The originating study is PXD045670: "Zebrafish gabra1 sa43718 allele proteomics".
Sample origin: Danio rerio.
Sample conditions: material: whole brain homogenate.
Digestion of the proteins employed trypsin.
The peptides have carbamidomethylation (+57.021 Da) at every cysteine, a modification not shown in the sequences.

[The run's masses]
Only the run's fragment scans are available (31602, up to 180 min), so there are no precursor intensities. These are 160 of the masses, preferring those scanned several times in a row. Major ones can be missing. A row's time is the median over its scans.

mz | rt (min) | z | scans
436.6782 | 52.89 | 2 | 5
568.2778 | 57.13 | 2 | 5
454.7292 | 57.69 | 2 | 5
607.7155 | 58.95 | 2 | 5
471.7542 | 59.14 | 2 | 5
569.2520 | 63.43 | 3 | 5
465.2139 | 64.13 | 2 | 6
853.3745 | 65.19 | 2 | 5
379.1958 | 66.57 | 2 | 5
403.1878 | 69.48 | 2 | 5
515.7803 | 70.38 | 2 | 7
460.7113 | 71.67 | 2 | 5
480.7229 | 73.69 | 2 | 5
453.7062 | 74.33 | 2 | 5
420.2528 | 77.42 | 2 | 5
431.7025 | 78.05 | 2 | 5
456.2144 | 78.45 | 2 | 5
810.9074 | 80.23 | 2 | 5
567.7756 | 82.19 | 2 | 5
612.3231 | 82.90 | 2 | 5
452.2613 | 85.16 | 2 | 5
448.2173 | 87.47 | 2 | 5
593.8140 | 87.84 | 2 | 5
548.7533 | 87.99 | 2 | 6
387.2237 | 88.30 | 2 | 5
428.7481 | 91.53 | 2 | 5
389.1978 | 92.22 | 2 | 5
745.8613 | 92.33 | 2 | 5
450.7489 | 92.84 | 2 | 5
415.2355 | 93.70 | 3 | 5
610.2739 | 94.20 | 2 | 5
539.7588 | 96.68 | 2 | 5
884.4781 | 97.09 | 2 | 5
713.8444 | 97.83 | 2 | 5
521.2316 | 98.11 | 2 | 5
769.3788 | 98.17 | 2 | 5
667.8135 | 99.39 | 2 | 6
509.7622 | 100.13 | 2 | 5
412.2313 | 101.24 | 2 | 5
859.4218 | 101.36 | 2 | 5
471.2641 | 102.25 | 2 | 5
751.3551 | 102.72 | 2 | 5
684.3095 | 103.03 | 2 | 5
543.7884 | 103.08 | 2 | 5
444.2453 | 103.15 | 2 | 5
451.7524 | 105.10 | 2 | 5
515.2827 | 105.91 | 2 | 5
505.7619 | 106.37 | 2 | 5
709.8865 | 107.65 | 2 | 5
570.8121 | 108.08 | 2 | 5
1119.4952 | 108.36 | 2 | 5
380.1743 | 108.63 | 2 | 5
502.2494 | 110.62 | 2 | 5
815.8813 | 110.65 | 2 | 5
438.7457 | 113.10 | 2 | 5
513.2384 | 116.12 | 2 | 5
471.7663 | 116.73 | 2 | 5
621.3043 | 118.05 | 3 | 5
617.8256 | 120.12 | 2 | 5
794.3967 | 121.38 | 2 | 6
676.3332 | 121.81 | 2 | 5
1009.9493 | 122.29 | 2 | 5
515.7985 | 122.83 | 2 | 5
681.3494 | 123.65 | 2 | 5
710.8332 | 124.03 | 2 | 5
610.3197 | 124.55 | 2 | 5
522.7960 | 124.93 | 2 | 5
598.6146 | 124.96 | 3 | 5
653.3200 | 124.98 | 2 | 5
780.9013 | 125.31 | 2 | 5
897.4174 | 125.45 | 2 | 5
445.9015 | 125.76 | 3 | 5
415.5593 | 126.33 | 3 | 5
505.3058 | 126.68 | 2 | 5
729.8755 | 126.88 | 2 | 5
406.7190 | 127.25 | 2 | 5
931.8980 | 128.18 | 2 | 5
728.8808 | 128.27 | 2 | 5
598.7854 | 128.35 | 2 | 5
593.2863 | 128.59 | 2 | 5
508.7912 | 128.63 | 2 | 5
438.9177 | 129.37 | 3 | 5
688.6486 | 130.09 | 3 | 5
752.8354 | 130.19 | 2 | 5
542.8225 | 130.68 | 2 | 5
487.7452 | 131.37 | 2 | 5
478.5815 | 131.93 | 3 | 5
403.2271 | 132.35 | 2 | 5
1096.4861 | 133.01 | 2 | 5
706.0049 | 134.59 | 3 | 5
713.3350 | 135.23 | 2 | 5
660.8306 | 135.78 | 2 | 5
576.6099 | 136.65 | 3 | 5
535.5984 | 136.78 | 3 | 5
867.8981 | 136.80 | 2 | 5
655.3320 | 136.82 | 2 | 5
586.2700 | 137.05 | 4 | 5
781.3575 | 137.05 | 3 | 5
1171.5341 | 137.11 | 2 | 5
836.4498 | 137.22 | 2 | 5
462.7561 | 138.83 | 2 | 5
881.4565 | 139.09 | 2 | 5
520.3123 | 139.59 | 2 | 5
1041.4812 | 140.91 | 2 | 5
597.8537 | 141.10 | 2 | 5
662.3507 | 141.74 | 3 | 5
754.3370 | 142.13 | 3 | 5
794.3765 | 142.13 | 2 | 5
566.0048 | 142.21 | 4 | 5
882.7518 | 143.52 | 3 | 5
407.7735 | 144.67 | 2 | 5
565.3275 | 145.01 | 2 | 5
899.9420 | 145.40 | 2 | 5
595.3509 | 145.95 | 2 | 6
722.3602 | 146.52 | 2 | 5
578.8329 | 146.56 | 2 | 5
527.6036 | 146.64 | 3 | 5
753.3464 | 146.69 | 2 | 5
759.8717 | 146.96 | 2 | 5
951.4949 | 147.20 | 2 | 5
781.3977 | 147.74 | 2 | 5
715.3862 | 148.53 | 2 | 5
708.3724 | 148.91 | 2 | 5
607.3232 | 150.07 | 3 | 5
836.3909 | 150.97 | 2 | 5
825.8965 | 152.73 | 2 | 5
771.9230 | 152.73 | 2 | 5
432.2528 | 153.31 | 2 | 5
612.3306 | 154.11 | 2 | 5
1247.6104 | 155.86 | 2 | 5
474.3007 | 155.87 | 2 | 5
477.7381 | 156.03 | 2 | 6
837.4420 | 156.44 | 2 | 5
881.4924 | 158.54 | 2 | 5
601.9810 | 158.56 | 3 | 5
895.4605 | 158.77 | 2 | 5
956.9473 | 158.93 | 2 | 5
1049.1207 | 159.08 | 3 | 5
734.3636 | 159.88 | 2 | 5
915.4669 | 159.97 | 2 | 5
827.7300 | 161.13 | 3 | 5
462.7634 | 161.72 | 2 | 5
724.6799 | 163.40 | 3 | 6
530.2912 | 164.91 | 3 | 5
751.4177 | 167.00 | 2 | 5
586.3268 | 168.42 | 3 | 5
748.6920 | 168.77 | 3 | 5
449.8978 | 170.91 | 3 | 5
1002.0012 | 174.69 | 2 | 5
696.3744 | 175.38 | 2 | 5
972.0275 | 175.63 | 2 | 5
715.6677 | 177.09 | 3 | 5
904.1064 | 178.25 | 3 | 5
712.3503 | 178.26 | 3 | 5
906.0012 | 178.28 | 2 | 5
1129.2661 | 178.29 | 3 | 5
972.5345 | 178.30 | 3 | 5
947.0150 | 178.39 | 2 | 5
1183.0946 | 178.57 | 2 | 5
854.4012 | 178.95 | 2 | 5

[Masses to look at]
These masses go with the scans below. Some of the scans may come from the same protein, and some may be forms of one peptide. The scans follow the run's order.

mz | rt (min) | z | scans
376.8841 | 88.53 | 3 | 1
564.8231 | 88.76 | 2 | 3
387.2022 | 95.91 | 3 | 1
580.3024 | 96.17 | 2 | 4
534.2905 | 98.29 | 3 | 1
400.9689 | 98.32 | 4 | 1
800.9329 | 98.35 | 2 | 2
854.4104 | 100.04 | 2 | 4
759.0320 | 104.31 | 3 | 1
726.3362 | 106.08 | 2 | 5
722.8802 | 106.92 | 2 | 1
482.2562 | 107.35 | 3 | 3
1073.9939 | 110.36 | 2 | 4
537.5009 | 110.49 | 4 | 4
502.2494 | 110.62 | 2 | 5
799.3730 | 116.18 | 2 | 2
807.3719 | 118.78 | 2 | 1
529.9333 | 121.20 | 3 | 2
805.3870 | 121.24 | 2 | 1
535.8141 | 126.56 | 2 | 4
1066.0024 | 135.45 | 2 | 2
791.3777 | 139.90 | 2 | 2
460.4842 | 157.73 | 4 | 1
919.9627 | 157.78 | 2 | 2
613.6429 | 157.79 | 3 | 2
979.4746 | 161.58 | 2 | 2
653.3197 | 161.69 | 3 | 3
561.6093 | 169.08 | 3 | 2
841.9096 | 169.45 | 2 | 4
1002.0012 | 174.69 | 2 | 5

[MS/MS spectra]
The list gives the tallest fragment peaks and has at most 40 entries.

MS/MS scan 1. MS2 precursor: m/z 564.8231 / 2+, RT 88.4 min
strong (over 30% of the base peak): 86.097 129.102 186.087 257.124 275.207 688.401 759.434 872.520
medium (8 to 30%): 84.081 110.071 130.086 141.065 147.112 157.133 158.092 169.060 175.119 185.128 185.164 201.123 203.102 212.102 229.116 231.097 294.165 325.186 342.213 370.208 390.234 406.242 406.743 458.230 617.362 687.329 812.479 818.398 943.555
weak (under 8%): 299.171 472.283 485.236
Possible peptides:
  ANALAANLDKK | 99%
Peak assignments: 147.112 [y1+]; 275.207 [y2+]; 390.234 [y3+]; 617.362 [y5+]; 688.401 [y6+]; 759.434 [y7+]; 872.520 [y8+]; 943.555 [y9+]; 472.283 [y9++]; 186.087 [b2+]; 257.124 [b3+]; 370.208 [b4+]; 129.102 [y1-H2O+]; 130.086 [y1-NH3+]; 169.060 [b2-NH3+]; 158.092 [a2+]; 342.213 [a4+]; 157.133 [AL-CO internal]; 185.128 [AL internal]; 201.123 [LD-CO internal]; 229.116 [LD internal]; 299.171 [NAL internal]; 84.081 [immonium K-NH3]; 86.097 [immonium L/I]

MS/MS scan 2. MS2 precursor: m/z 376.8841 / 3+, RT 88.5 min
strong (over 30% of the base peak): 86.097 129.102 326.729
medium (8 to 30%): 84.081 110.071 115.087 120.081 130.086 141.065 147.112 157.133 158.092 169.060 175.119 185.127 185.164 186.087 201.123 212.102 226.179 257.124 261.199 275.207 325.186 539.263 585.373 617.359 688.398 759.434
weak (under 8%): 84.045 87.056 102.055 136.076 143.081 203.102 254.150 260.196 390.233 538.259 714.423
The same neutral mass as scan 1, at another charge and at about the same time. Recurring here: that scan's b2+, b3+, y1+, y2+, y3+, y5+, y6+ and y7+.
Possible peptides:
  ANALAANLDKK | 99%
Peak assignments: 147.112 [y1+]; 275.207 [y2+]; 390.233 [y3+]; 617.359 [y5+]; 688.398 [y6+]; 759.434 [y7+]; 186.087 [b2+]; 257.124 [b3+]; 129.102 [y1-H2O+]; 130.086 [y1-NH3+]; 169.060 [b2-NH3+]; 158.092 [a2+]; 115.087 [AA-CO internal]; 143.081 [AA internal]; 157.133 [AL-CO internal]; 185.127 [AL internal]; 84.081 [immonium K-NH3]; 86.097 [immonium L/I]; 87.056 [immonium N]

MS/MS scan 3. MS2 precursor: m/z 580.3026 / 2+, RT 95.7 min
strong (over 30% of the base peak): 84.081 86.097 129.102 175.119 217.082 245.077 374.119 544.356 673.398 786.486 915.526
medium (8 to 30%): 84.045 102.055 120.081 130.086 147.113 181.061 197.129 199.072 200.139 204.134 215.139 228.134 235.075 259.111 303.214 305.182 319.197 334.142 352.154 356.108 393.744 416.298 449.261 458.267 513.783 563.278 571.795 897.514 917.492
Possible peptides:
  DEEIEQIKR | 99%
Peak assignments: 175.119 [y1+]; 303.214 [y2+]; 416.298 [y3+]; 544.356 [y4+]; 673.398 [y5+]; 786.486 [y6+]; 393.744 [y6++]; 915.526 [y7+]; 458.267 [y7++]; 245.077 [b2+]; 374.119 [b3+]; 897.514 [y7-H2O+]; 449.261 [y7-H2O++]; 513.783 [y8-H2O++]; 356.108 [b3-H2O+]; 217.082 [a2+]; 84.045 [immonium E-H2O]; 84.081 [immonium K-NH3]; 86.097 [immonium L/I]; 102.055 [immonium E]

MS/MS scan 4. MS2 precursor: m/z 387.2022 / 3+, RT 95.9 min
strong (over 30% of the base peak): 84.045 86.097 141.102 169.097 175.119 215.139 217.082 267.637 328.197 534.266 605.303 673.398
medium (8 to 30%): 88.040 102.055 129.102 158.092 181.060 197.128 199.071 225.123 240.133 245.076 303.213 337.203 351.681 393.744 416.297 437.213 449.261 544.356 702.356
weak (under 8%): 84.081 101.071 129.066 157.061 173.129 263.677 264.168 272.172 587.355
Same neutral mass as scan 3, in a different charge state and at about the same time. Recurring here: that scan's b2+, y1+, y2+, y3+, y4+, y5+ and y6++.
Possible peptides:
  DEEIEQIKR | 99%
Peak assignments: 175.119 [y1+]; 303.213 [y2+]; 416.297 [y3+]; 544.356 [y4+]; 673.398 [y5+]; 337.203 [y5++]; 393.744 [y6++]; 245.076 [b2+]; 158.092 [y1-NH3+]; 264.168 [y4-NH3++]; 328.197 [y5-H2O++]; 449.261 [y7-H2O++]; 88.040 [a1+]; 217.082 [a2+]; 84.045 [immonium E-H2O]; 84.081 [immonium K-NH3]; 86.097 [immonium L/I]; 101.071 [immonium Q]; 102.055 [immonium E]
Likely interfering peptide: APAPFDR (2+), giving 169.097 [b2+]; 240.133 [b3+]; 437.213 [y3+]; 534.266 [y4+]; 605.303 [y5+]; 702.356 [y6+]

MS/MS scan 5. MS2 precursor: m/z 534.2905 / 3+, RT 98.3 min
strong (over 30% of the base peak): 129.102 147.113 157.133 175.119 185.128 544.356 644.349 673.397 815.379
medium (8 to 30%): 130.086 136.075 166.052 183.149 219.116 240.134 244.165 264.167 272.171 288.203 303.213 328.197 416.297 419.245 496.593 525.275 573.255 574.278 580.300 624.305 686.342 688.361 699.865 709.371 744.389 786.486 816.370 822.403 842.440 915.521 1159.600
Against scan 3, this peptide measures about 441.26 Da heavier. Recurring here: scan 3's y1+, y2+, y3+, y4+, y5+, y6+ and y7+. Shifted by that mass: scan 3's b2+ to 686.342 (b6+ here), b3+ to 815.379 (b7+ here).
Possible peptides:
  LAEKDEEIEQIKR | 99%
Peak assignments: 175.119 [y1+]; 303.213 [y2+]; 416.297 [y3+]; 544.356 [y4+]; 673.397 [y5+]; 786.486 [y6+]; 915.521 [y7+]; 1159.600 [y9+]; 580.300 [y9++]; 644.349 [y10++]; 744.389 [y12++]; 496.593 [y12+++]; 185.128 [b2+]; 686.342 [b6+]; 815.379 [b7+]; 264.167 [y4-NH3++]; 328.197 [y5-H2O++]; 699.865 [y11-H2O++]; 157.133 [a2+]

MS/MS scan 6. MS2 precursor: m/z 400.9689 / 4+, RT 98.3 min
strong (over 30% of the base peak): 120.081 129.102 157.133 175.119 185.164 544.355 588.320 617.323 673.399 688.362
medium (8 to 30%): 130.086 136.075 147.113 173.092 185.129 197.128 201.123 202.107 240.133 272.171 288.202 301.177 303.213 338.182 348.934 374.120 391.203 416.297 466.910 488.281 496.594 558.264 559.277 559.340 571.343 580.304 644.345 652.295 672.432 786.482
Same neutral mass as scan 5, in a different charge state and at about the same time. The peaks in common include that scan's y2+, y3+, y4+, y5+, y6+, y9++, y10++ and y12+++.
Possible peptides:
  LAEKDEEIEQIKR | 99%
Peak assignments: 175.119 [y1+]; 303.213 [y2+]; 416.297 [y3+]; 544.355 [y4+]; 673.399 [y5+]; 786.482 [y6+]; 580.304 [y9++]; 644.345 [y10++]; 496.594 [y12+++]; 185.129 [b2+]; 157.133 [a2+]; 374.120 [DEE internal]

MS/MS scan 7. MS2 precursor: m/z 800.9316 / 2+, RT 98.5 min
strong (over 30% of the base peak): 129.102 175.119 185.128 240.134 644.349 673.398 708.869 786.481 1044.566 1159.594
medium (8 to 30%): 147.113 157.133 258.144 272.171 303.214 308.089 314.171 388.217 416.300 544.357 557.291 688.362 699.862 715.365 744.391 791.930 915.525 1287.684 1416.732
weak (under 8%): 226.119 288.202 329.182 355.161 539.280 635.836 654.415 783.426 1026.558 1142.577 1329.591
The same neutral mass as scan 5, at another charge and at about the same time. Shared peaks include scan 5's y3+, y4+, y5+, y6+, y7+, y9+, y10++ and y12++.
Possible peptides:
  LAEKDEEIEQIKR | 99%
Peak assignments: 175.119 [y1+]; 303.214 [y2+]; 416.300 [y3+]; 544.357 [y4+]; 673.398 [y5+]; 786.481 [y6+]; 915.525 [y7+]; 1044.566 [y8+]; 1159.594 [y9+]; 1287.684 [y10+]; 644.349 [y10++]; 1416.732 [y11+]; 708.869 [y11++]; 744.391 [y12++]; 185.128 [b2+]; 314.171 [b3+]; 557.291 [b5+]; 1026.558 [y8-H2O+]; 1142.577 [y9-NH3+]; 635.836 [y10-NH3++]; 699.862 [y11-H2O++]; 539.280 [b5-H2O+]; 157.133 [a2+]; 791.930 [p-H2O++]; 240.134 [EK-H2O internal]; 258.144 [EK internal]; 329.182 [AEK internal]

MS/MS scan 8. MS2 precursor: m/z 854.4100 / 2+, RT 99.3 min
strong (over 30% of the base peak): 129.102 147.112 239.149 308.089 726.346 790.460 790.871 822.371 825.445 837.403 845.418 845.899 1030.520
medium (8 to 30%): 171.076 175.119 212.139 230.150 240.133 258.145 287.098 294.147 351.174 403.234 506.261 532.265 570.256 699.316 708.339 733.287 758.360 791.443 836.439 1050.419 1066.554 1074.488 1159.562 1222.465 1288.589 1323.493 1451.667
Possible peptides:
  QKYEEGQAELEGAQK | 99%
Peak assignments: 147.112 [y1+]; 403.234 [y4+]; 532.265 [y5+]; 1030.520 [y10+]; 1159.562 [y11+]; 1288.589 [y12+]; 1451.667 [y13+]; 726.346 [y13++]; 129.102 [y1-H2O+]; 258.145 [y2-NH3+]; 239.149 [b2-H2O+]; 240.133 [b2-NH3+]; 708.339 [b13-H2O++]; 845.418 [p-H2O++]; 845.899 [p-NH3++]

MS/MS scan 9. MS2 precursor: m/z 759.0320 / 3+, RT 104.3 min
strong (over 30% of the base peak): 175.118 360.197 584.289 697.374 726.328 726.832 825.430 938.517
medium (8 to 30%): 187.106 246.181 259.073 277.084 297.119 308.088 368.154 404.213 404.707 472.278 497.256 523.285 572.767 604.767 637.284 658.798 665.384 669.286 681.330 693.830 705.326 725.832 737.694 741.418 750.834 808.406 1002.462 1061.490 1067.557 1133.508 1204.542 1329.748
Possible peptides:
  KKM[Oxidation]EGDLNEM[Oxidation]EIQLSHANR | 99%
Peak assignments: 175.118 [y1+]; 360.197 [y3+]; 497.256 [y4+]; 584.289 [y5+]; 697.374 [y6+]; 825.430 [y7+]; 938.517 [y8+]; 1067.557 [y9+]; 705.326 [b6+]; 1061.490 [b9+]; 604.767 [b10++]; 669.286 [b11++]; 725.832 [b12++]; 808.406 [y7-NH3+]; 404.213 [y7-H2O++]; 404.707 [y7-NH3++]; 737.694 [p-CH4SO+++]; 259.073 [M[Oxidation]E-H2O internal]; 277.084 [M[Oxidation]E internal]

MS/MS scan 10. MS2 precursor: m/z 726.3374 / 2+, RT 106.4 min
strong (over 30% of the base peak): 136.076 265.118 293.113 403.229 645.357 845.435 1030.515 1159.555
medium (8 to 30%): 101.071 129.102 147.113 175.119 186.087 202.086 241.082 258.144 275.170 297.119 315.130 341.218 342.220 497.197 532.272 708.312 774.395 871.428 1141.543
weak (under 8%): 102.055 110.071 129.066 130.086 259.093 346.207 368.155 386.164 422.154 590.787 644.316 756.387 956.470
Against scan 8, this peptide measures about 256.15 Da lighter. Shared peaks include that scan's y1+, y4+, y5+, y10+ and y11+.
Possible peptides:
  YEEGQAELEGAQK | 99%
Peak assignments: 147.113 [y1+]; 275.170 [y2+]; 346.207 [y3+]; 403.229 [y4+]; 532.272 [y5+]; 645.357 [y6+]; 774.395 [y7+]; 845.435 [y8+]; 1030.515 [y10+]; 1159.555 [y11+]; 293.113 [b2+]; 422.154 [b3+]; 129.102 [y1-H2O+]; 130.086 [y1-NH3+]; 258.144 [y2-NH3+]; 756.387 [y7-H2O+]; 956.470 [y9-NH3+]; 1141.543 [y11-H2O+]; 265.118 [a2+]; 129.066 [GA internal]; 186.087 [GQ internal]; 241.082 [EE-H2O internal]; 259.093 [EE internal]; 297.119 [EGQ-H2O internal]; 315.130 [EGQ internal]; 386.164 [EGQA internal]; 101.071 [immonium Q]; 102.055 [immonium E]; 136.076 [immonium Y]

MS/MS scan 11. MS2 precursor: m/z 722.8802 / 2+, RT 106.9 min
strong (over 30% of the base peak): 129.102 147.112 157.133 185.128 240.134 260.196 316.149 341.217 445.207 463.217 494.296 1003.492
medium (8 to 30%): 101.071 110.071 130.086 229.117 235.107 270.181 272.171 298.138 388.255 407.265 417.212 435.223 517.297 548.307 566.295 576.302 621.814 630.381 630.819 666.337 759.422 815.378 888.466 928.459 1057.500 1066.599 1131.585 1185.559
Against scan 6, this peptide measures about 156.10 Da lighter. The peaks in common include that scan's b2+. Shifted by that mass: that scan's y2+ to 147.112 (y1+ here), y3+ to 260.196 (y2+ here), y4+ to 388.255 (y3+ here), y5+ to 517.297 (y4+ here), y6+ to 630.381 (y5+ here).
Possible peptides:
  LAEKDEEIEQIK | 99%
Peak assignments: 147.112 [y1+]; 260.196 [y2+]; 388.255 [y3+]; 517.297 [y4+]; 630.381 [y5+]; 759.422 [y6+]; 888.466 [y7+]; 1003.492 [y8+]; 1131.585 [y9+]; 566.295 [y9++]; 630.819 [y10++]; 666.337 [y11++]; 185.128 [b2+]; 815.378 [b7+]; 928.459 [b8+]; 1057.500 [b9+]; 1185.559 [b10+]; 129.102 [y1-H2O+]; 130.086 [y1-NH3+]; 621.814 [y10-H2O++]; 157.133 [a2+]; 101.071 [immonium Q]

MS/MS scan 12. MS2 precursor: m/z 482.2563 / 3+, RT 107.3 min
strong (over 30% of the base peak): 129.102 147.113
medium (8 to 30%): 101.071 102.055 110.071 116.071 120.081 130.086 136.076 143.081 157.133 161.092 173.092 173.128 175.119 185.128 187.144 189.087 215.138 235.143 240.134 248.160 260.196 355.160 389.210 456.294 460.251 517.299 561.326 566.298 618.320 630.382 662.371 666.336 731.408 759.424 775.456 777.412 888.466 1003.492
Same neutral mass as scan 11, in a different charge state and at about the same time. The peaks in common include that scan's y2+, y4+, y5+, y6+, y7+, y8+, y9++ and y11++.
Possible peptides:
  LAEKDEEIEQIK | 99%
Peak assignments: 147.113 [y1+]; 260.196 [y2+]; 517.299 [y4+]; 630.382 [y5+]; 759.424 [y6+]; 888.466 [y7+]; 1003.492 [y8+]; 566.298 [y9++]; 666.336 [y11++]; 185.128 [b2+]; 129.102 [y1-H2O+]; 130.086 [y1-NH3+]; 157.133 [a2+]; 101.071 [immonium Q]; 102.055 [immonium E]

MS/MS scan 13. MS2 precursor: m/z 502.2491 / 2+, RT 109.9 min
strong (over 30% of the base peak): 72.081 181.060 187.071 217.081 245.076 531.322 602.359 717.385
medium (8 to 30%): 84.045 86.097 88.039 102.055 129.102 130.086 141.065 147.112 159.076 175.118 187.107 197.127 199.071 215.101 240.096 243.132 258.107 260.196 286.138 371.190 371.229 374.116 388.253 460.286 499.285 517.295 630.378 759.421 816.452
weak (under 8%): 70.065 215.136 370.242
Against scan 4, the neutral mass is about 156.10 Da lighter. Recurring here: that scan's b2+. Shifted by that mass: that scan's y2+ to 147.112 (y1+ here), y3+ to 260.196 (y2+ here), y4+ to 388.253 (y3+ here), y5+ to 517.295 (y4+ here).
Possible peptides:
  DEEIEQIK | 99%
Peak assignments: 147.112 [y1+]; 260.196 [y2+]; 388.253 [y3+]; 517.295 [y4+]; 630.378 [y5+]; 759.421 [y6+]; 245.076 [b2+]; 374.116 [b3+]; 129.102 [y1-H2O+]; 130.086 [y1-NH3+]; 370.242 [y3-H2O+]; 371.229 [y3-NH3+]; 499.285 [y4-H2O+]; 88.039 [a1+]; 217.081 [a2+]; 371.190 [IEQ internal]; 84.045 [immonium E-H2O]; 86.097 [immonium L/I]; 102.055 [immonium E]
Likely interfering peptide: ADVDAATLAR (2+), giving 175.118 [y1+]; 187.071 [b2+]; 286.138 [b3+]; 460.286 [y4+]; 531.322 [y5+]; 602.359 [y6+]; 717.385 [y7+]; 816.452 [y8+]

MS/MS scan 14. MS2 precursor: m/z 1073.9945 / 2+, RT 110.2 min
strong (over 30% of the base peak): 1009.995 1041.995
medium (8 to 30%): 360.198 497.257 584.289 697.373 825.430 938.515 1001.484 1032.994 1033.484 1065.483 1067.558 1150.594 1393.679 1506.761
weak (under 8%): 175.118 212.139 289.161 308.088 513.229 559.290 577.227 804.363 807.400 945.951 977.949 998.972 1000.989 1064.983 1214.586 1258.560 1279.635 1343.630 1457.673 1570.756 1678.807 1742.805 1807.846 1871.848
Relative to scan 9, the neutral mass is about 128.10 Da lighter. Shared peaks include scan 9's y1+, y3+, y4+, y5+, y6+, y7+, y8+ and y9+. Shifted by that mass: scan 9's b6+ to 577.227 (b5+ here).
Possible peptides:
  KM[Oxidation]EGDLNEM[Oxidation]EIQLSHANR | 99%
Peak assignments: 175.118 [y1+]; 289.161 [y2+]; 360.198 [y3+]; 497.257 [y4+]; 584.289 [y5+]; 697.373 [y6+]; 825.430 [y7+]; 938.515 [y8+]; 1067.558 [y9+]; 1214.586 [y10+]; 1343.630 [y11+]; 1457.673 [y12+]; 1570.756 [y13+]; 1742.805 [y15+]; 1871.848 [y16+]; 577.227 [b5+]; 1150.594 [y10-CH4SO+]; 1279.635 [y11-CH4SO+]; 1393.679 [y12-CH4SO+]; 1506.761 [y13-CH4SO+]; 1678.807 [y15-CH4SO+]; 1807.846 [y16-CH4SO+]; 212.139 [b2-CH4SO+]; 513.229 [b5-CH4SO+]; 1258.560 [b11-CH4SO+]; 1041.995 [p-CH4SO++]; 1064.983 [p-H2O++]; 1065.483 [p-NH3++]

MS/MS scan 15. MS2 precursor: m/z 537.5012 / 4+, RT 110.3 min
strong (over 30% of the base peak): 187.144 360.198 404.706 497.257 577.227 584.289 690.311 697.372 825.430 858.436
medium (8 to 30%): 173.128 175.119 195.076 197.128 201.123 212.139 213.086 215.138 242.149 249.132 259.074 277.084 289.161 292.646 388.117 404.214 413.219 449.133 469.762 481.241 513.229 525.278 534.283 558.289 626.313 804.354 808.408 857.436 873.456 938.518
The same neutral mass as scan 14, in a different charge state and at about the same time. Recurring here: that scan's y1+, y2+, y3+, y4+, y5+, y6+, y7+ and y8+.
Possible peptides:
  KM[Oxidation]EGDLNEM[Oxidation]EIQLSHANR | 99%
Peak assignments: 175.119 [y1+]; 289.161 [y2+]; 360.198 [y3+]; 497.257 [y4+]; 249.132 [y4++]; 584.289 [y5+]; 292.646 [y5++]; 697.372 [y6+]; 825.430 [y7+]; 413.219 [y7++]; 938.518 [y8+]; 469.762 [y8++]; 534.283 [y9++]; 577.227 [b5+]; 690.311 [b6+]; 804.354 [b7+]; 808.408 [y7-NH3+]; 404.214 [y7-H2O++]; 404.706 [y7-NH3++]; 525.278 [y9-H2O++]; 212.139 [b2-CH4SO+]; 513.229 [b5-CH4SO+]; 626.313 [b6-CH4SO+]; 173.128 [LS-CO internal]; 201.123 [LS internal]; 242.149 [IQ internal]; 259.074 [M[Oxidation]E-H2O internal]; 277.084 [M[Oxidation]E internal]; 449.133 [M[Oxidation]EGD internal]

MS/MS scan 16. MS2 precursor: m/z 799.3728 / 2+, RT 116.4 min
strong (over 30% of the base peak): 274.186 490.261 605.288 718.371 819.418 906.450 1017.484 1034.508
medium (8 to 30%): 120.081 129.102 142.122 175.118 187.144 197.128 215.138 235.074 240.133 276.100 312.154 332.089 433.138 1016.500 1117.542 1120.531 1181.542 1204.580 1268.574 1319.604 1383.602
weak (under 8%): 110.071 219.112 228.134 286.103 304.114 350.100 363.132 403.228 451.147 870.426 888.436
Possible peptides:
  ITDSM[Oxidation]QSTLDSEVR | 99%
Peak assignments: 175.118 [y1+]; 274.186 [y2+]; 403.228 [y3+]; 490.261 [y4+]; 605.288 [y5+]; 718.371 [y6+]; 819.418 [y7+]; 906.450 [y8+]; 1034.508 [y9+]; 1181.542 [y10+]; 1268.574 [y11+]; 1383.602 [y12+]; 215.138 [b2+]; 888.436 [y8-H2O+]; 1016.500 [y9-H2O+]; 1017.484 [y9-NH3+]; 1117.542 [y10-CH4SO+]; 1204.580 [y11-CH4SO+]; 1319.604 [y12-CH4SO+]; 197.128 [b2-H2O+]; 312.154 [b3-H2O+]; 187.144 [a2+]; 235.074 [SM[Oxidation] internal]; 276.100 [M[Oxidation]Q internal]; 286.103 [TDS-H2O internal]; 304.114 [TDS internal]; 332.089 [DSM[Oxidation]-H2O internal]; 350.100 [DSM[Oxidation] internal]; 363.132 [SM[Oxidation]Q internal]; 451.147 [TDSM[Oxidation] internal]

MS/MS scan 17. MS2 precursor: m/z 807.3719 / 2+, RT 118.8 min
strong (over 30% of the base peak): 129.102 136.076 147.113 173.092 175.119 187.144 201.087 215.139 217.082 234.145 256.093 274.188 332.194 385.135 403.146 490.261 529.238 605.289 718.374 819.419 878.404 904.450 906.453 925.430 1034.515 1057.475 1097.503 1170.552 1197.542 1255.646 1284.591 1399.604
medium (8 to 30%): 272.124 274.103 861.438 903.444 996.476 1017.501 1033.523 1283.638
Against scan 16, the neutral mass is about 16.00 Da heavier. The peaks in common include that scan's y1+, y2+, y4+, y5+, y6+, y7+, y8+ and y9+. Shifted by that mass: that scan's y10+ to 1197.542, y12+ to 1399.604.
Possible peptides:
  ITDSM[Dioxidation]QSTLDSEVR | 90%
Peak assignments: 175.119 [y1+]; 274.188 [y2+]; 490.261 [y4+]; 605.289 [y5+]; 718.374 [y6+]; 819.419 [y7+]; 906.453 [y8+]; 1034.515 [y9+]; 1197.542 [y10+]; 1399.604 [y12+]; 215.139 [b2+]; 187.144 [a2+]; 217.082 [TD internal]

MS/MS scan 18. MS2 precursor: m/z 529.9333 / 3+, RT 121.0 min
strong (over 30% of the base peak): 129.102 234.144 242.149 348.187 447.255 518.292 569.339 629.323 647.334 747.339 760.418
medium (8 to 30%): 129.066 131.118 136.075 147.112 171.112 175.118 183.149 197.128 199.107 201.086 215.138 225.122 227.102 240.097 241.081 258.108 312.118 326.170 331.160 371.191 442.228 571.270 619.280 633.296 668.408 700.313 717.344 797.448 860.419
Possible peptides:
  LQEAEEQIEAVNSK | 99%
Peak assignments: 147.112 [y1+]; 234.144 [y2+]; 348.187 [y3+]; 447.255 [y4+]; 518.292 [y5+]; 647.334 [y6+]; 760.418 [y7+]; 242.149 [b2+]; 371.191 [b3+]; 442.228 [b4+]; 571.270 [b5+]; 700.313 [b6+]; 129.102 [y1-H2O+]; 331.160 [y3-NH3+]; 629.323 [y6-H2O+]; 225.122 [b2-NH3+]; 171.112 [AV internal]; 201.086 [EA internal]; 240.097 [QE-H2O internal]; 258.108 [QE internal]

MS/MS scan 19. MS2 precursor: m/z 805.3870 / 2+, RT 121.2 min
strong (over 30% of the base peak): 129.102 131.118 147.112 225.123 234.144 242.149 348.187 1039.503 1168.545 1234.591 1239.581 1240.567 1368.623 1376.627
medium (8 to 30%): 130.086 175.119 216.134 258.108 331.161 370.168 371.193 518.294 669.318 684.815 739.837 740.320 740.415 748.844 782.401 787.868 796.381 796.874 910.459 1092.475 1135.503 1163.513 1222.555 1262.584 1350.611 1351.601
Against scan 18, the neutral mass is about 21.98 Da heavier. The peaks in common include that scan's b2+, b3+, y1+, y2+, y3+ and y5+. Moved by the same mass: that scan's y6+ to 669.318, y7+ to 782.401.
Possible peptides:
  LQEAEEQIEAVNSK plus a sodium ion in place of a proton (+21.982 Da), site not determined | 90%
Peak assignments: 147.112 [y1+]; 234.144 [y2+]; 348.187 [y3+]; 518.294 [y5+]; 669.318 [y6+]; 782.401 [y7+]; 910.459 [y8+]; 1039.503 [y9+]; 1168.545 [y10+]; 1239.581 [y11+]; 1368.623 [y12+]; 684.815 [y12++]; 748.844 [y13++]; 242.149 [b2+]; 371.193 [b3+]; 1092.475 [b9+]; 1163.513 [b10+]; 1262.584 [b11+]; 1376.627 [b12+]; 129.102 [y1-H2O+]; 130.086 [y1-NH3+]; 216.134 [y2-H2O+]; 331.161 [y3-NH3+]; 1222.555 [y11-NH3+]; 1350.611 [y12-H2O+]; 1351.601 [y12-NH3+]; 739.837 [y13-H2O++]; 225.123 [b2-NH3+]; 1234.591 [a11+]; 796.381 [p-H2O++]; 796.874 [p-NH3++]; 258.108 [QE internal]

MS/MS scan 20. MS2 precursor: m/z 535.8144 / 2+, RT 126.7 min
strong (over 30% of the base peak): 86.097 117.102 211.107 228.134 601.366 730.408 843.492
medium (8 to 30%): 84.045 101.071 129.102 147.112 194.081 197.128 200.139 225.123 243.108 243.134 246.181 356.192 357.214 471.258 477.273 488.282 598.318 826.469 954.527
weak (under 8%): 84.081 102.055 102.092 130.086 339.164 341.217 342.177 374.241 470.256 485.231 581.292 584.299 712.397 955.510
Possible peptides:
  VQLELNQVK | 99%
Peak assignments: 147.112 [y1+]; 246.181 [y2+]; 374.241 [y3+]; 488.282 [y4+]; 601.366 [y5+]; 730.408 [y6+]; 843.492 [y7+]; 228.134 [b2+]; 341.217 [b3+]; 470.256 [b4+]; 129.102 [y1-H2O+]; 130.086 [y1-NH3+]; 357.214 [y3-NH3+]; 471.258 [y4-NH3+]; 712.397 [y6-H2O+]; 826.469 [y7-NH3+]; 954.527 [y8-NH3+]; 477.273 [y8-H2O++]; 211.107 [b2-NH3+]; 200.139 [a2+]; 225.123 [LE-H2O internal]; 243.108 [NQ internal]; 243.134 [LE internal]; 342.177 [NQV internal]; 356.192 [LNQ internal]; 485.231 [ELNQ internal]; 84.045 [immonium E-H2O]; 84.081 [immonium K-NH3]; 86.097 [immonium L/I]; 101.071 [immonium Q]; 102.055 [immonium E]

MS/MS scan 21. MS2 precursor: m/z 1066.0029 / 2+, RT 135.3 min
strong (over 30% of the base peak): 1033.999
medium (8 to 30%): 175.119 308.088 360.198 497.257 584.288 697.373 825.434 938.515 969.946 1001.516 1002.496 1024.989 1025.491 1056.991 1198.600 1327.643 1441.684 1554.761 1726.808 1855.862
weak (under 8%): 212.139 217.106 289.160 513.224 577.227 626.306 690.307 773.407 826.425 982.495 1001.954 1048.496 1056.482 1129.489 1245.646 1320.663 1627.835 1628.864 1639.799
Relative to scan 14, the neutral mass is about 15.98 Da lighter. The peaks in common include scan 14's y1+, y2+, y3+, y4+, y5+, y6+, y7+ and y8+. Moved by the same mass: that scan's y10+ to 1198.600, y11+ to 1327.643, y12+ to 1441.684, y13+ to 1554.761, y15+ to 1726.808.
Possible peptides:
  KM[Oxidation]EGDLNEMEIQLSHANR | 99%
Peak assignments: 175.119 [y1+]; 289.160 [y2+]; 360.198 [y3+]; 497.257 [y4+]; 584.288 [y5+]; 697.373 [y6+]; 825.434 [y7+]; 938.515 [y8+]; 1198.600 [y10+]; 1327.643 [y11+]; 1441.684 [y12+]; 1554.761 [y13+]; 1726.808 [y15+]; 1855.862 [y16+]; 1001.954 [y17++]; 577.227 [b5+]; 690.307 [b6+]; 212.139 [b2-CH4SO+]; 1129.489 [b10-CH4SO+]; 969.946 [b17-H2O++]; 1033.999 [p-CH4SO++]; 1056.991 [p-H2O++]

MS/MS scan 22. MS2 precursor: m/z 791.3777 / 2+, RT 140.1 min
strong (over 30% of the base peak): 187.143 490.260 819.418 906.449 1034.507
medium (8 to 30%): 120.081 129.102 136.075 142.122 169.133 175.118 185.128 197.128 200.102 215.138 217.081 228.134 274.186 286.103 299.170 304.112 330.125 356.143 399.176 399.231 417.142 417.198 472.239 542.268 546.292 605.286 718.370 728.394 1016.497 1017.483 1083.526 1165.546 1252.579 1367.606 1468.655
Compared with scan 16, this peptide measures about 15.99 Da lighter. The peaks in common include that scan's y1+, y2+, y4+, y5+, y6+, y7+, y8+ and y9+. Shifted by that mass: that scan's y10+ to 1165.546, y11+ to 1252.579, y12+ to 1367.606.
Possible peptides:
  ITDSMQSTLDSEVR | 99%
Peak assignments: 175.118 [y1+]; 274.186 [y2+]; 490.260 [y4+]; 605.286 [y5+]; 718.370 [y6+]; 819.418 [y7+]; 906.449 [y8+]; 1034.507 [y9+]; 1165.546 [y10+]; 1252.579 [y11+]; 1367.606 [y12+]; 1468.655 [y13+]; 215.138 [b2+]; 417.198 [b4+]; 1016.497 [y9-H2O+]; 1017.483 [y9-NH3+]; 197.128 [b2-H2O+]; 187.143 [a2+]; 217.081 [TD internal]; 286.103 [TDS-H2O internal]; 304.112 [TDS internal]

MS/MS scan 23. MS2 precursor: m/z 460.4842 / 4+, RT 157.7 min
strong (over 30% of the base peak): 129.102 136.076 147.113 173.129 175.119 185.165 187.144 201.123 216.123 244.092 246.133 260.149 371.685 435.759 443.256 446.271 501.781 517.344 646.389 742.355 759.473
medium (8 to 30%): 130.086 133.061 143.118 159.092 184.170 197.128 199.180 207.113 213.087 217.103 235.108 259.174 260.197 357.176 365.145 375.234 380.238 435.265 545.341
Possible peptides:
  NSYEETLDQLETLKR | 90%
Peak assignments: 175.119 [y1+]; 517.344 [y4+]; 259.174 [y4++]; 646.389 [y5+]; 759.473 [y6+]; 380.238 [y6++]; 501.781 [y8++]; 365.145 [b3+]; 435.265 [y7-H2O++]; 435.759 [y7-NH3++]; 357.176 [LDQ internal]; 136.076 [immonium Y]

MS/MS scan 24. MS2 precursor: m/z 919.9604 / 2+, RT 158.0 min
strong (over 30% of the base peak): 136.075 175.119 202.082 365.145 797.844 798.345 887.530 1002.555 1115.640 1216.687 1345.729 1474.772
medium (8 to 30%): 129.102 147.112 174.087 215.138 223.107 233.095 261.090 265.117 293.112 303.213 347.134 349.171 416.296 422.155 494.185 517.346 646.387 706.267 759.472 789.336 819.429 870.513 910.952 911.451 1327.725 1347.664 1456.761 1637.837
Same neutral mass as scan 23, in a different charge state and at about the same time. Recurring here: that scan's b3+, y1+, y4+, y5+ and y6+.
Possible peptides:
  NSYEETLDQLETLKR | 99%
Peak assignments: 175.119 [y1+]; 303.213 [y2+]; 416.296 [y3+]; 517.346 [y4+]; 646.387 [y5+]; 759.472 [y6+]; 887.530 [y7+]; 1002.555 [y8+]; 1115.640 [y9+]; 1216.687 [y10+]; 1345.729 [y11+]; 1474.772 [y12+]; 1637.837 [y13+]; 819.429 [y13++]; 202.082 [b2+]; 365.145 [b3+]; 494.185 [b4+]; 1327.725 [y11-H2O+]; 1456.761 [y12-H2O+]; 347.134 [b3-H2O+]; 706.267 [b6-H2O+]; 174.087 [a2+]; 910.952 [p-H2O++]; 911.451 [p-NH3++]; 215.138 [TL internal]; 265.117 [YE-CO internal]; 293.112 [YE internal]; 422.155 [YEE internal]; 136.075 [immonium Y]

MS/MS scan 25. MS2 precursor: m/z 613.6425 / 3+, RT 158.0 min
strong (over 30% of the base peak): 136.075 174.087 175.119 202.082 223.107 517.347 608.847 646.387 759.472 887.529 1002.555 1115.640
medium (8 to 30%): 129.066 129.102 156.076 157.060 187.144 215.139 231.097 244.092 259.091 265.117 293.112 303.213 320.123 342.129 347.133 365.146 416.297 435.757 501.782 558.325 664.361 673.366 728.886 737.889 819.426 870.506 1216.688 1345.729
The same neutral mass as scan 24, at another charge and at about the same time. Recurring here: that scan's y5+, y6+, y7+, y8+, y9+, y10+, y11+ and y13++.
Possible peptides:
  NSYEETLDQLETLKR | 99%
Peak assignments: 175.119 [y1+]; 303.213 [y2+]; 416.297 [y3+]; 517.347 [y4+]; 646.387 [y5+]; 759.472 [y6+]; 887.529 [y7+]; 1002.555 [y8+]; 501.782 [y8++]; 1115.640 [y9+]; 558.325 [y9++]; 1216.688 [y10+]; 608.847 [y10++]; 1345.729 [y11+]; 673.366 [y11++]; 737.889 [y12++]; 819.426 [y13++]; 202.082 [b2+]; 365.146 [b3+]; 870.506 [y7-NH3+]; 435.757 [y7-NH3++]; 664.361 [y11-H2O++]; 728.886 [y12-H2O++]; 347.133 [b3-H2O+]; 174.087 [a2+]; 187.144 [TL-CO internal]; 215.139 [TL internal]; 231.097 [ET internal]; 244.092 [DQ internal]; 259.091 [EE internal]; 265.117 [YE-CO internal]; 293.112 [YE internal]; 136.075 [immonium Y]

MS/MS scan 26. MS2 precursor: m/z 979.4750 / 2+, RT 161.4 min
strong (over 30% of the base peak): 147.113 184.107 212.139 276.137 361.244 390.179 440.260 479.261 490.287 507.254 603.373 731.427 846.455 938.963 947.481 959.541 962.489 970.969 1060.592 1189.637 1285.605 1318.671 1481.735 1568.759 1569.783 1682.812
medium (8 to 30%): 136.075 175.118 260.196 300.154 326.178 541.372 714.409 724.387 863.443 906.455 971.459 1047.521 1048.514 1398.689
Possible peptides:
  M[Oxidation]KNSYEETLDQLETLK | 99%
Peak assignments: 147.113 [y1+]; 260.196 [y2+]; 361.244 [y3+]; 490.287 [y4+]; 603.373 [y5+]; 731.427 [y6+]; 846.455 [y7+]; 959.541 [y8+]; 1060.592 [y9+]; 1189.637 [y10+]; 1318.671 [y11+]; 1481.735 [y12+]; 1568.759 [y13+]; 1682.812 [y14+]; 276.137 [b2+]; 390.179 [b3+]; 714.409 [y6-NH3+]; 212.139 [b2-CH4SO+]; 970.969 [p-NH3++]; 136.075 [immonium Y]

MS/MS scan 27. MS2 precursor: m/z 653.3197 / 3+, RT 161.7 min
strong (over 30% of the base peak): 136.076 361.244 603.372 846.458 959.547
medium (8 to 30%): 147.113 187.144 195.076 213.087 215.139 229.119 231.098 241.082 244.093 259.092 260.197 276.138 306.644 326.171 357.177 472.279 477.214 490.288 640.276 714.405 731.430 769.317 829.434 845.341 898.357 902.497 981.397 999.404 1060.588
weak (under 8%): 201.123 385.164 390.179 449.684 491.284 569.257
The same neutral mass as scan 26, at another charge and at about the same time. The peaks in common include scan 26's y2+, y3+, y4+, y5+, y6+, y7+, y8+ and y9+.
Possible peptides:
  M[Oxidation]KNSYEETLDQLETLK | 99%
Peak assignments: 147.113 [y1+]; 260.197 [y2+]; 361.244 [y3+]; 490.288 [y4+]; 603.372 [y5+]; 731.430 [y6+]; 846.458 [y7+]; 959.547 [y8+]; 1060.588 [y9+]; 276.138 [b2+]; 390.179 [b3+]; 477.214 [b4+]; 640.276 [b5+]; 769.317 [b6+]; 385.164 [b6++]; 898.357 [b7+]; 449.684 [b7++]; 999.404 [b8+]; 472.279 [y4-H2O+]; 714.405 [y6-NH3+]; 829.434 [y7-NH3+]; 981.397 [b8-H2O+]; 187.144 [TL-CO internal]; 201.123 [LD-CO internal]; 213.087 [ET-H2O internal]; 215.139 [TL internal]; 229.119 [LD internal]; 231.098 [ET internal]; 241.082 [EE-H2O internal]; 244.093 [DQ internal]; 259.092 [EE internal]; 357.177 [LDQ internal]; 136.076 [immonium Y]

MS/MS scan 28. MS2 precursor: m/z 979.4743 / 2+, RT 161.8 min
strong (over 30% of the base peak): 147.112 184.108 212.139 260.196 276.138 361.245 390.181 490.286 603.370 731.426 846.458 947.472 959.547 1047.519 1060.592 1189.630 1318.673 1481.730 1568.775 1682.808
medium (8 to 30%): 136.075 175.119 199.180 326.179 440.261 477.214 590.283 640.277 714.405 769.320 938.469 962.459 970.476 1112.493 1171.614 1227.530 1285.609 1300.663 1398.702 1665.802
The same precursor as scan 26 and at about the same time. Recurring here: that scan's y7+, y8+, y9+, y10+, y11+, y12+, y13+ and y14+.
Possible peptides:
  M[Oxidation]KNSYEETLDQLETLK | 99%
Peak assignments: 147.112 [y1+]; 260.196 [y2+]; 361.245 [y3+]; 490.286 [y4+]; 603.370 [y5+]; 731.426 [y6+]; 846.458 [y7+]; 959.547 [y8+]; 1060.592 [y9+]; 1189.630 [y10+]; 1318.673 [y11+]; 1481.730 [y12+]; 1568.775 [y13+]; 1682.808 [y14+]; 276.138 [b2+]; 390.181 [b3+]; 477.214 [b4+]; 640.277 [b5+]; 769.320 [b6+]; 1112.493 [b9+]; 1227.530 [b10+]; 714.405 [y6-NH3+]; 1171.614 [y10-H2O+]; 1300.663 [y11-H2O+]; 1665.802 [y14-NH3+]; 212.139 [b2-CH4SO+]; 947.472 [p-CH4SO++]; 970.476 [p-H2O++]; 136.075 [immonium Y]

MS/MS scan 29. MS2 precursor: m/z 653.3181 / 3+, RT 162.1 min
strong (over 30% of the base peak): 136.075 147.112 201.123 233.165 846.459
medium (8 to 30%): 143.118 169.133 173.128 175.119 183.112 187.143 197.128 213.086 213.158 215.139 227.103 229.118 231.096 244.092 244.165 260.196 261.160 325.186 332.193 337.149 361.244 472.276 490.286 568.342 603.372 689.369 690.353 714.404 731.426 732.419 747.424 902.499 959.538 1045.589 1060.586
Same neutral mass as scan 28, in a different charge state and at about the same time. The peaks in common include scan 28's y2+, y3+, y4+, y5+, y6+, y7+, y8+ and y9+.
Possible peptides:
  M[Oxidation]KNSYEETLDQLETLK | 99%
Peak assignments: 147.112 [y1+]; 260.196 [y2+]; 361.244 [y3+]; 490.286 [y4+]; 603.372 [y5+]; 731.426 [y6+]; 846.459 [y7+]; 959.538 [y8+]; 1060.586 [y9+]; 472.276 [y4-H2O+]; 714.404 [y6-NH3+]; 187.143 [TL-CO internal]; 197.128 [TL-H2O internal]; 201.123 [LD-CO internal]; 213.086 [ET-H2O internal]; 215.139 [TL internal]; 229.118 [LD internal]; 231.096 [ET internal]; 244.092 [DQ internal]; 136.075 [immonium Y]

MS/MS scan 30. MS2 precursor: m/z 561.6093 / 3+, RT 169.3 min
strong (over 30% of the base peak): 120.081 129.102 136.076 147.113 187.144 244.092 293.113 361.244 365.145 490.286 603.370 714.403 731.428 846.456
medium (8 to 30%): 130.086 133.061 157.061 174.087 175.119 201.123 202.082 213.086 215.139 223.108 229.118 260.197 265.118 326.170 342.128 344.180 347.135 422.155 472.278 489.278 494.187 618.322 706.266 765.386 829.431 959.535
Against scan 25, this peptide measures about 156.10 Da lighter. The peaks in common include scan 25's b2+ and b3+. Moved by the same mass: that scan's y2+ to 147.113 (y1+ here), y3+ to 260.197 (y2+ here), y4+ to 361.244 (y3+ here), y5+ to 490.286 (y4+ here), y6+ to 603.370 (y5+ here).
Possible peptides:
  NSYEETLDQLETLK | 99%
Peak assignments: 147.113 [y1+]; 260.197 [y2+]; 361.244 [y3+]; 490.286 [y4+]; 603.370 [y5+]; 731.428 [y6+]; 846.456 [y7+]; 959.535 [y8+]; 202.082 [b2+]; 365.145 [b3+]; 494.187 [b4+]; 129.102 [y1-H2O+]; 130.086 [y1-NH3+]; 472.278 [y4-H2O+]; 714.403 [y6-NH3+]; 829.431 [y7-NH3+]; 347.135 [b3-H2O+]; 706.266 [b6-H2O+]; 174.087 [a2+]; 187.144 [TL-CO internal]; 201.123 [LD-CO internal]; 215.139 [TL internal]; 229.118 [LD internal]; 244.092 [DQ internal]; 265.118 [YE-CO internal]; 293.113 [YE internal]; 326.170 [ETL-H2O internal]; 344.180 [ETL internal]; 422.155 [YEE internal]; 136.076 [immonium Y]

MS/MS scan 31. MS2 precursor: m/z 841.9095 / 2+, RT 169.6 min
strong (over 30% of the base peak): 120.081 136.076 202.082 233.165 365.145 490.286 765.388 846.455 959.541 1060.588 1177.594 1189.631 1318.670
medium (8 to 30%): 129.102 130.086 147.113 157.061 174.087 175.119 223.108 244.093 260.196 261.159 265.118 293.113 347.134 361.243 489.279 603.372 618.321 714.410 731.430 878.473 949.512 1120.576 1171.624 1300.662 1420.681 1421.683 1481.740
The same neutral mass as scan 30, at another charge and at about the same time. Recurring here: that scan's y1+, y2+, y3+, y4+, y5+, y6+, y7+ and y8+.
Possible peptides:
  NSYEETLDQLETLK | 99%
Peak assignments: 147.113 [y1+]; 260.196 [y2+]; 361.243 [y3+]; 490.286 [y4+]; 603.372 [y5+]; 731.430 [y6+]; 846.455 [y7+]; 959.541 [y8+]; 1060.588 [y9+]; 1189.631 [y10+]; 1318.670 [y11+]; 1481.740 [y12+]; 202.082 [b2+]; 365.145 [b3+]; 129.102 [y1-H2O+]; 130.086 [y1-NH3+]; 1171.624 [y10-H2O+]; 1300.662 [y11-H2O+]; 347.134 [b3-H2O+]; 174.087 [a2+]; 244.093 [DQ internal]; 265.118 [YE-CO internal]; 293.113 [YE internal]; 136.076 [immonium Y]

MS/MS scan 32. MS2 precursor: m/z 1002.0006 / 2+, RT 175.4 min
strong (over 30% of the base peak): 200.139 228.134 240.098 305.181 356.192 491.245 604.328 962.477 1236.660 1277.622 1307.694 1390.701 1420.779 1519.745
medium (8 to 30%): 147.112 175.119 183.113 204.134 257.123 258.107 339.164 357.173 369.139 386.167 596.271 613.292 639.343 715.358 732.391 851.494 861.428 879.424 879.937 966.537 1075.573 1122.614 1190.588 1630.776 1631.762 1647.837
Possible peptides:
  NLQQEISDLTEQLGETGK | 50%
  NLQQEISDLTEQIGETGK | 50%
These differ only by I and L, which have the same mass.
Peak assignments (top candidate): 147.112 [y1+]; 204.134 [y2+]; 305.181 [y3+]; 491.245 [y5+]; 604.328 [y6+]; 732.391 [y7+]; 861.428 [y8+]; 962.477 [y9+]; 1190.588 [y11+]; 1277.622 [y12+]; 1390.701 [y13+]; 1519.745 [y14+]; 228.134 [b2+]; 356.192 [b3+]; 613.292 [b5+]; 715.358 [y7-NH3+]; 1630.776 [y15-NH3+]; 879.424 [y16-H2O++]; 339.164 [b3-NH3+]; 596.271 [b5-NH3+]; 200.139 [a2+]; 240.098 [QE-H2O internal]; 257.123 [QQ internal]; 258.107 [QE internal]; 386.167 [QQE internal]

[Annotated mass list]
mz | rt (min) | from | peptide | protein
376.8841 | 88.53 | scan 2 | ANALAANLDKK | myhz1.1
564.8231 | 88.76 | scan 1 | ANALAANLDKK | myhz1.1
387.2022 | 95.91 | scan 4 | DEEIEQIKR | myhz1.1
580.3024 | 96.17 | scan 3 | DEEIEQIKR | myhz1.1
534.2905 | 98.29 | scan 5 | LAEKDEEIEQIKR | myhz1.1
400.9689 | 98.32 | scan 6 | LAEKDEEIEQIKR | myhz1.1
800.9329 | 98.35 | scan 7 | LAEKDEEIEQIKR | myhz1.1
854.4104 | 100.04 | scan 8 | QKYEEGQAELEGAQK | myhz1.1
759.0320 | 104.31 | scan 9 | KKM[Oxidation]EGDLNEM[Oxidation]EIQLSHANR | myhz1.1
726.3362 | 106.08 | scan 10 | YEEGQAELEGAQK | myhz1.1
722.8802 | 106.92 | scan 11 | LAEKDEEIEQIK | myhz1.1
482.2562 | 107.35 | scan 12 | LAEKDEEIEQIK | myhz1.1
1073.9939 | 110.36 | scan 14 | KM[Oxidation]EGDLNEM[Oxidation]EIQLSHANR | myhz1.1
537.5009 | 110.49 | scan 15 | KM[Oxidation]EGDLNEM[Oxidation]EIQLSHANR | myhz1.1
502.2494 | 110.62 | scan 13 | DEEIEQIK | myhz1.1
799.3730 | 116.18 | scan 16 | ITDSM[Oxidation]QSTLDSEVR | myhz1.1
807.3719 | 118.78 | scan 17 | ITDSM[Dioxidation]QSTLDSEVR | myhz1.1
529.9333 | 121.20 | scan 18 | LQEAEEQIEAVNSK | myhz1.1
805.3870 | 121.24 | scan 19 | LQEAEEQIEAVNSK + a sodium ion in place of a proton (+21.982 Da) (site open) | myhz1.1
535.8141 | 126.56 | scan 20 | VQLELNQVK | myhz1.1
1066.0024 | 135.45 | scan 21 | KM[Oxidation]EGDLNEMEIQLSHANR | myhz1.1
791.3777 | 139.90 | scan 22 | ITDSMQSTLDSEVR | myhz1.1
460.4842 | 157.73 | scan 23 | NSYEETLDQLETLKR | myhz1.1
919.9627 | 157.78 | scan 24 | NSYEETLDQLETLKR | myhz1.1
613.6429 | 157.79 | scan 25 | NSYEETLDQLETLKR | myhz1.1
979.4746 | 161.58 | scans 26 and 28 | M[Oxidation]KNSYEETLDQLETLK | myhz1.1
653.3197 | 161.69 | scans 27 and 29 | M[Oxidation]KNSYEETLDQLETLK | myhz1.1
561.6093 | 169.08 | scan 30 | NSYEETLDQLETLK | myhz1.1
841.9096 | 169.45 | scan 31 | NSYEETLDQLETLK | myhz1.1
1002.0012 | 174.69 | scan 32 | NLQQEISDLTEQLGETGK (I or L uncertain) | myhz1.1

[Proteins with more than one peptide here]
- Scans 1, 2, 3, 4, 5, 6, 7, 8, 9, 10, 11, 12, 13, 14, 15, 16, 17, 18, 19, 20, 21, 22, 23, 24, 25, 26, 27, 28, 29, 30, 31 and 32: 16 peptides of Myosin, heavy polypeptide 1.1, skeletal muscle (myhz1.1, B8A568). These scans cover residues 1399-1412, 1437-1447, 1460-1474, 1486-1502, 1506-1523, 1563-1571, 1578-1590, 1595-1608 and 1618-1636 of its 1937 residues.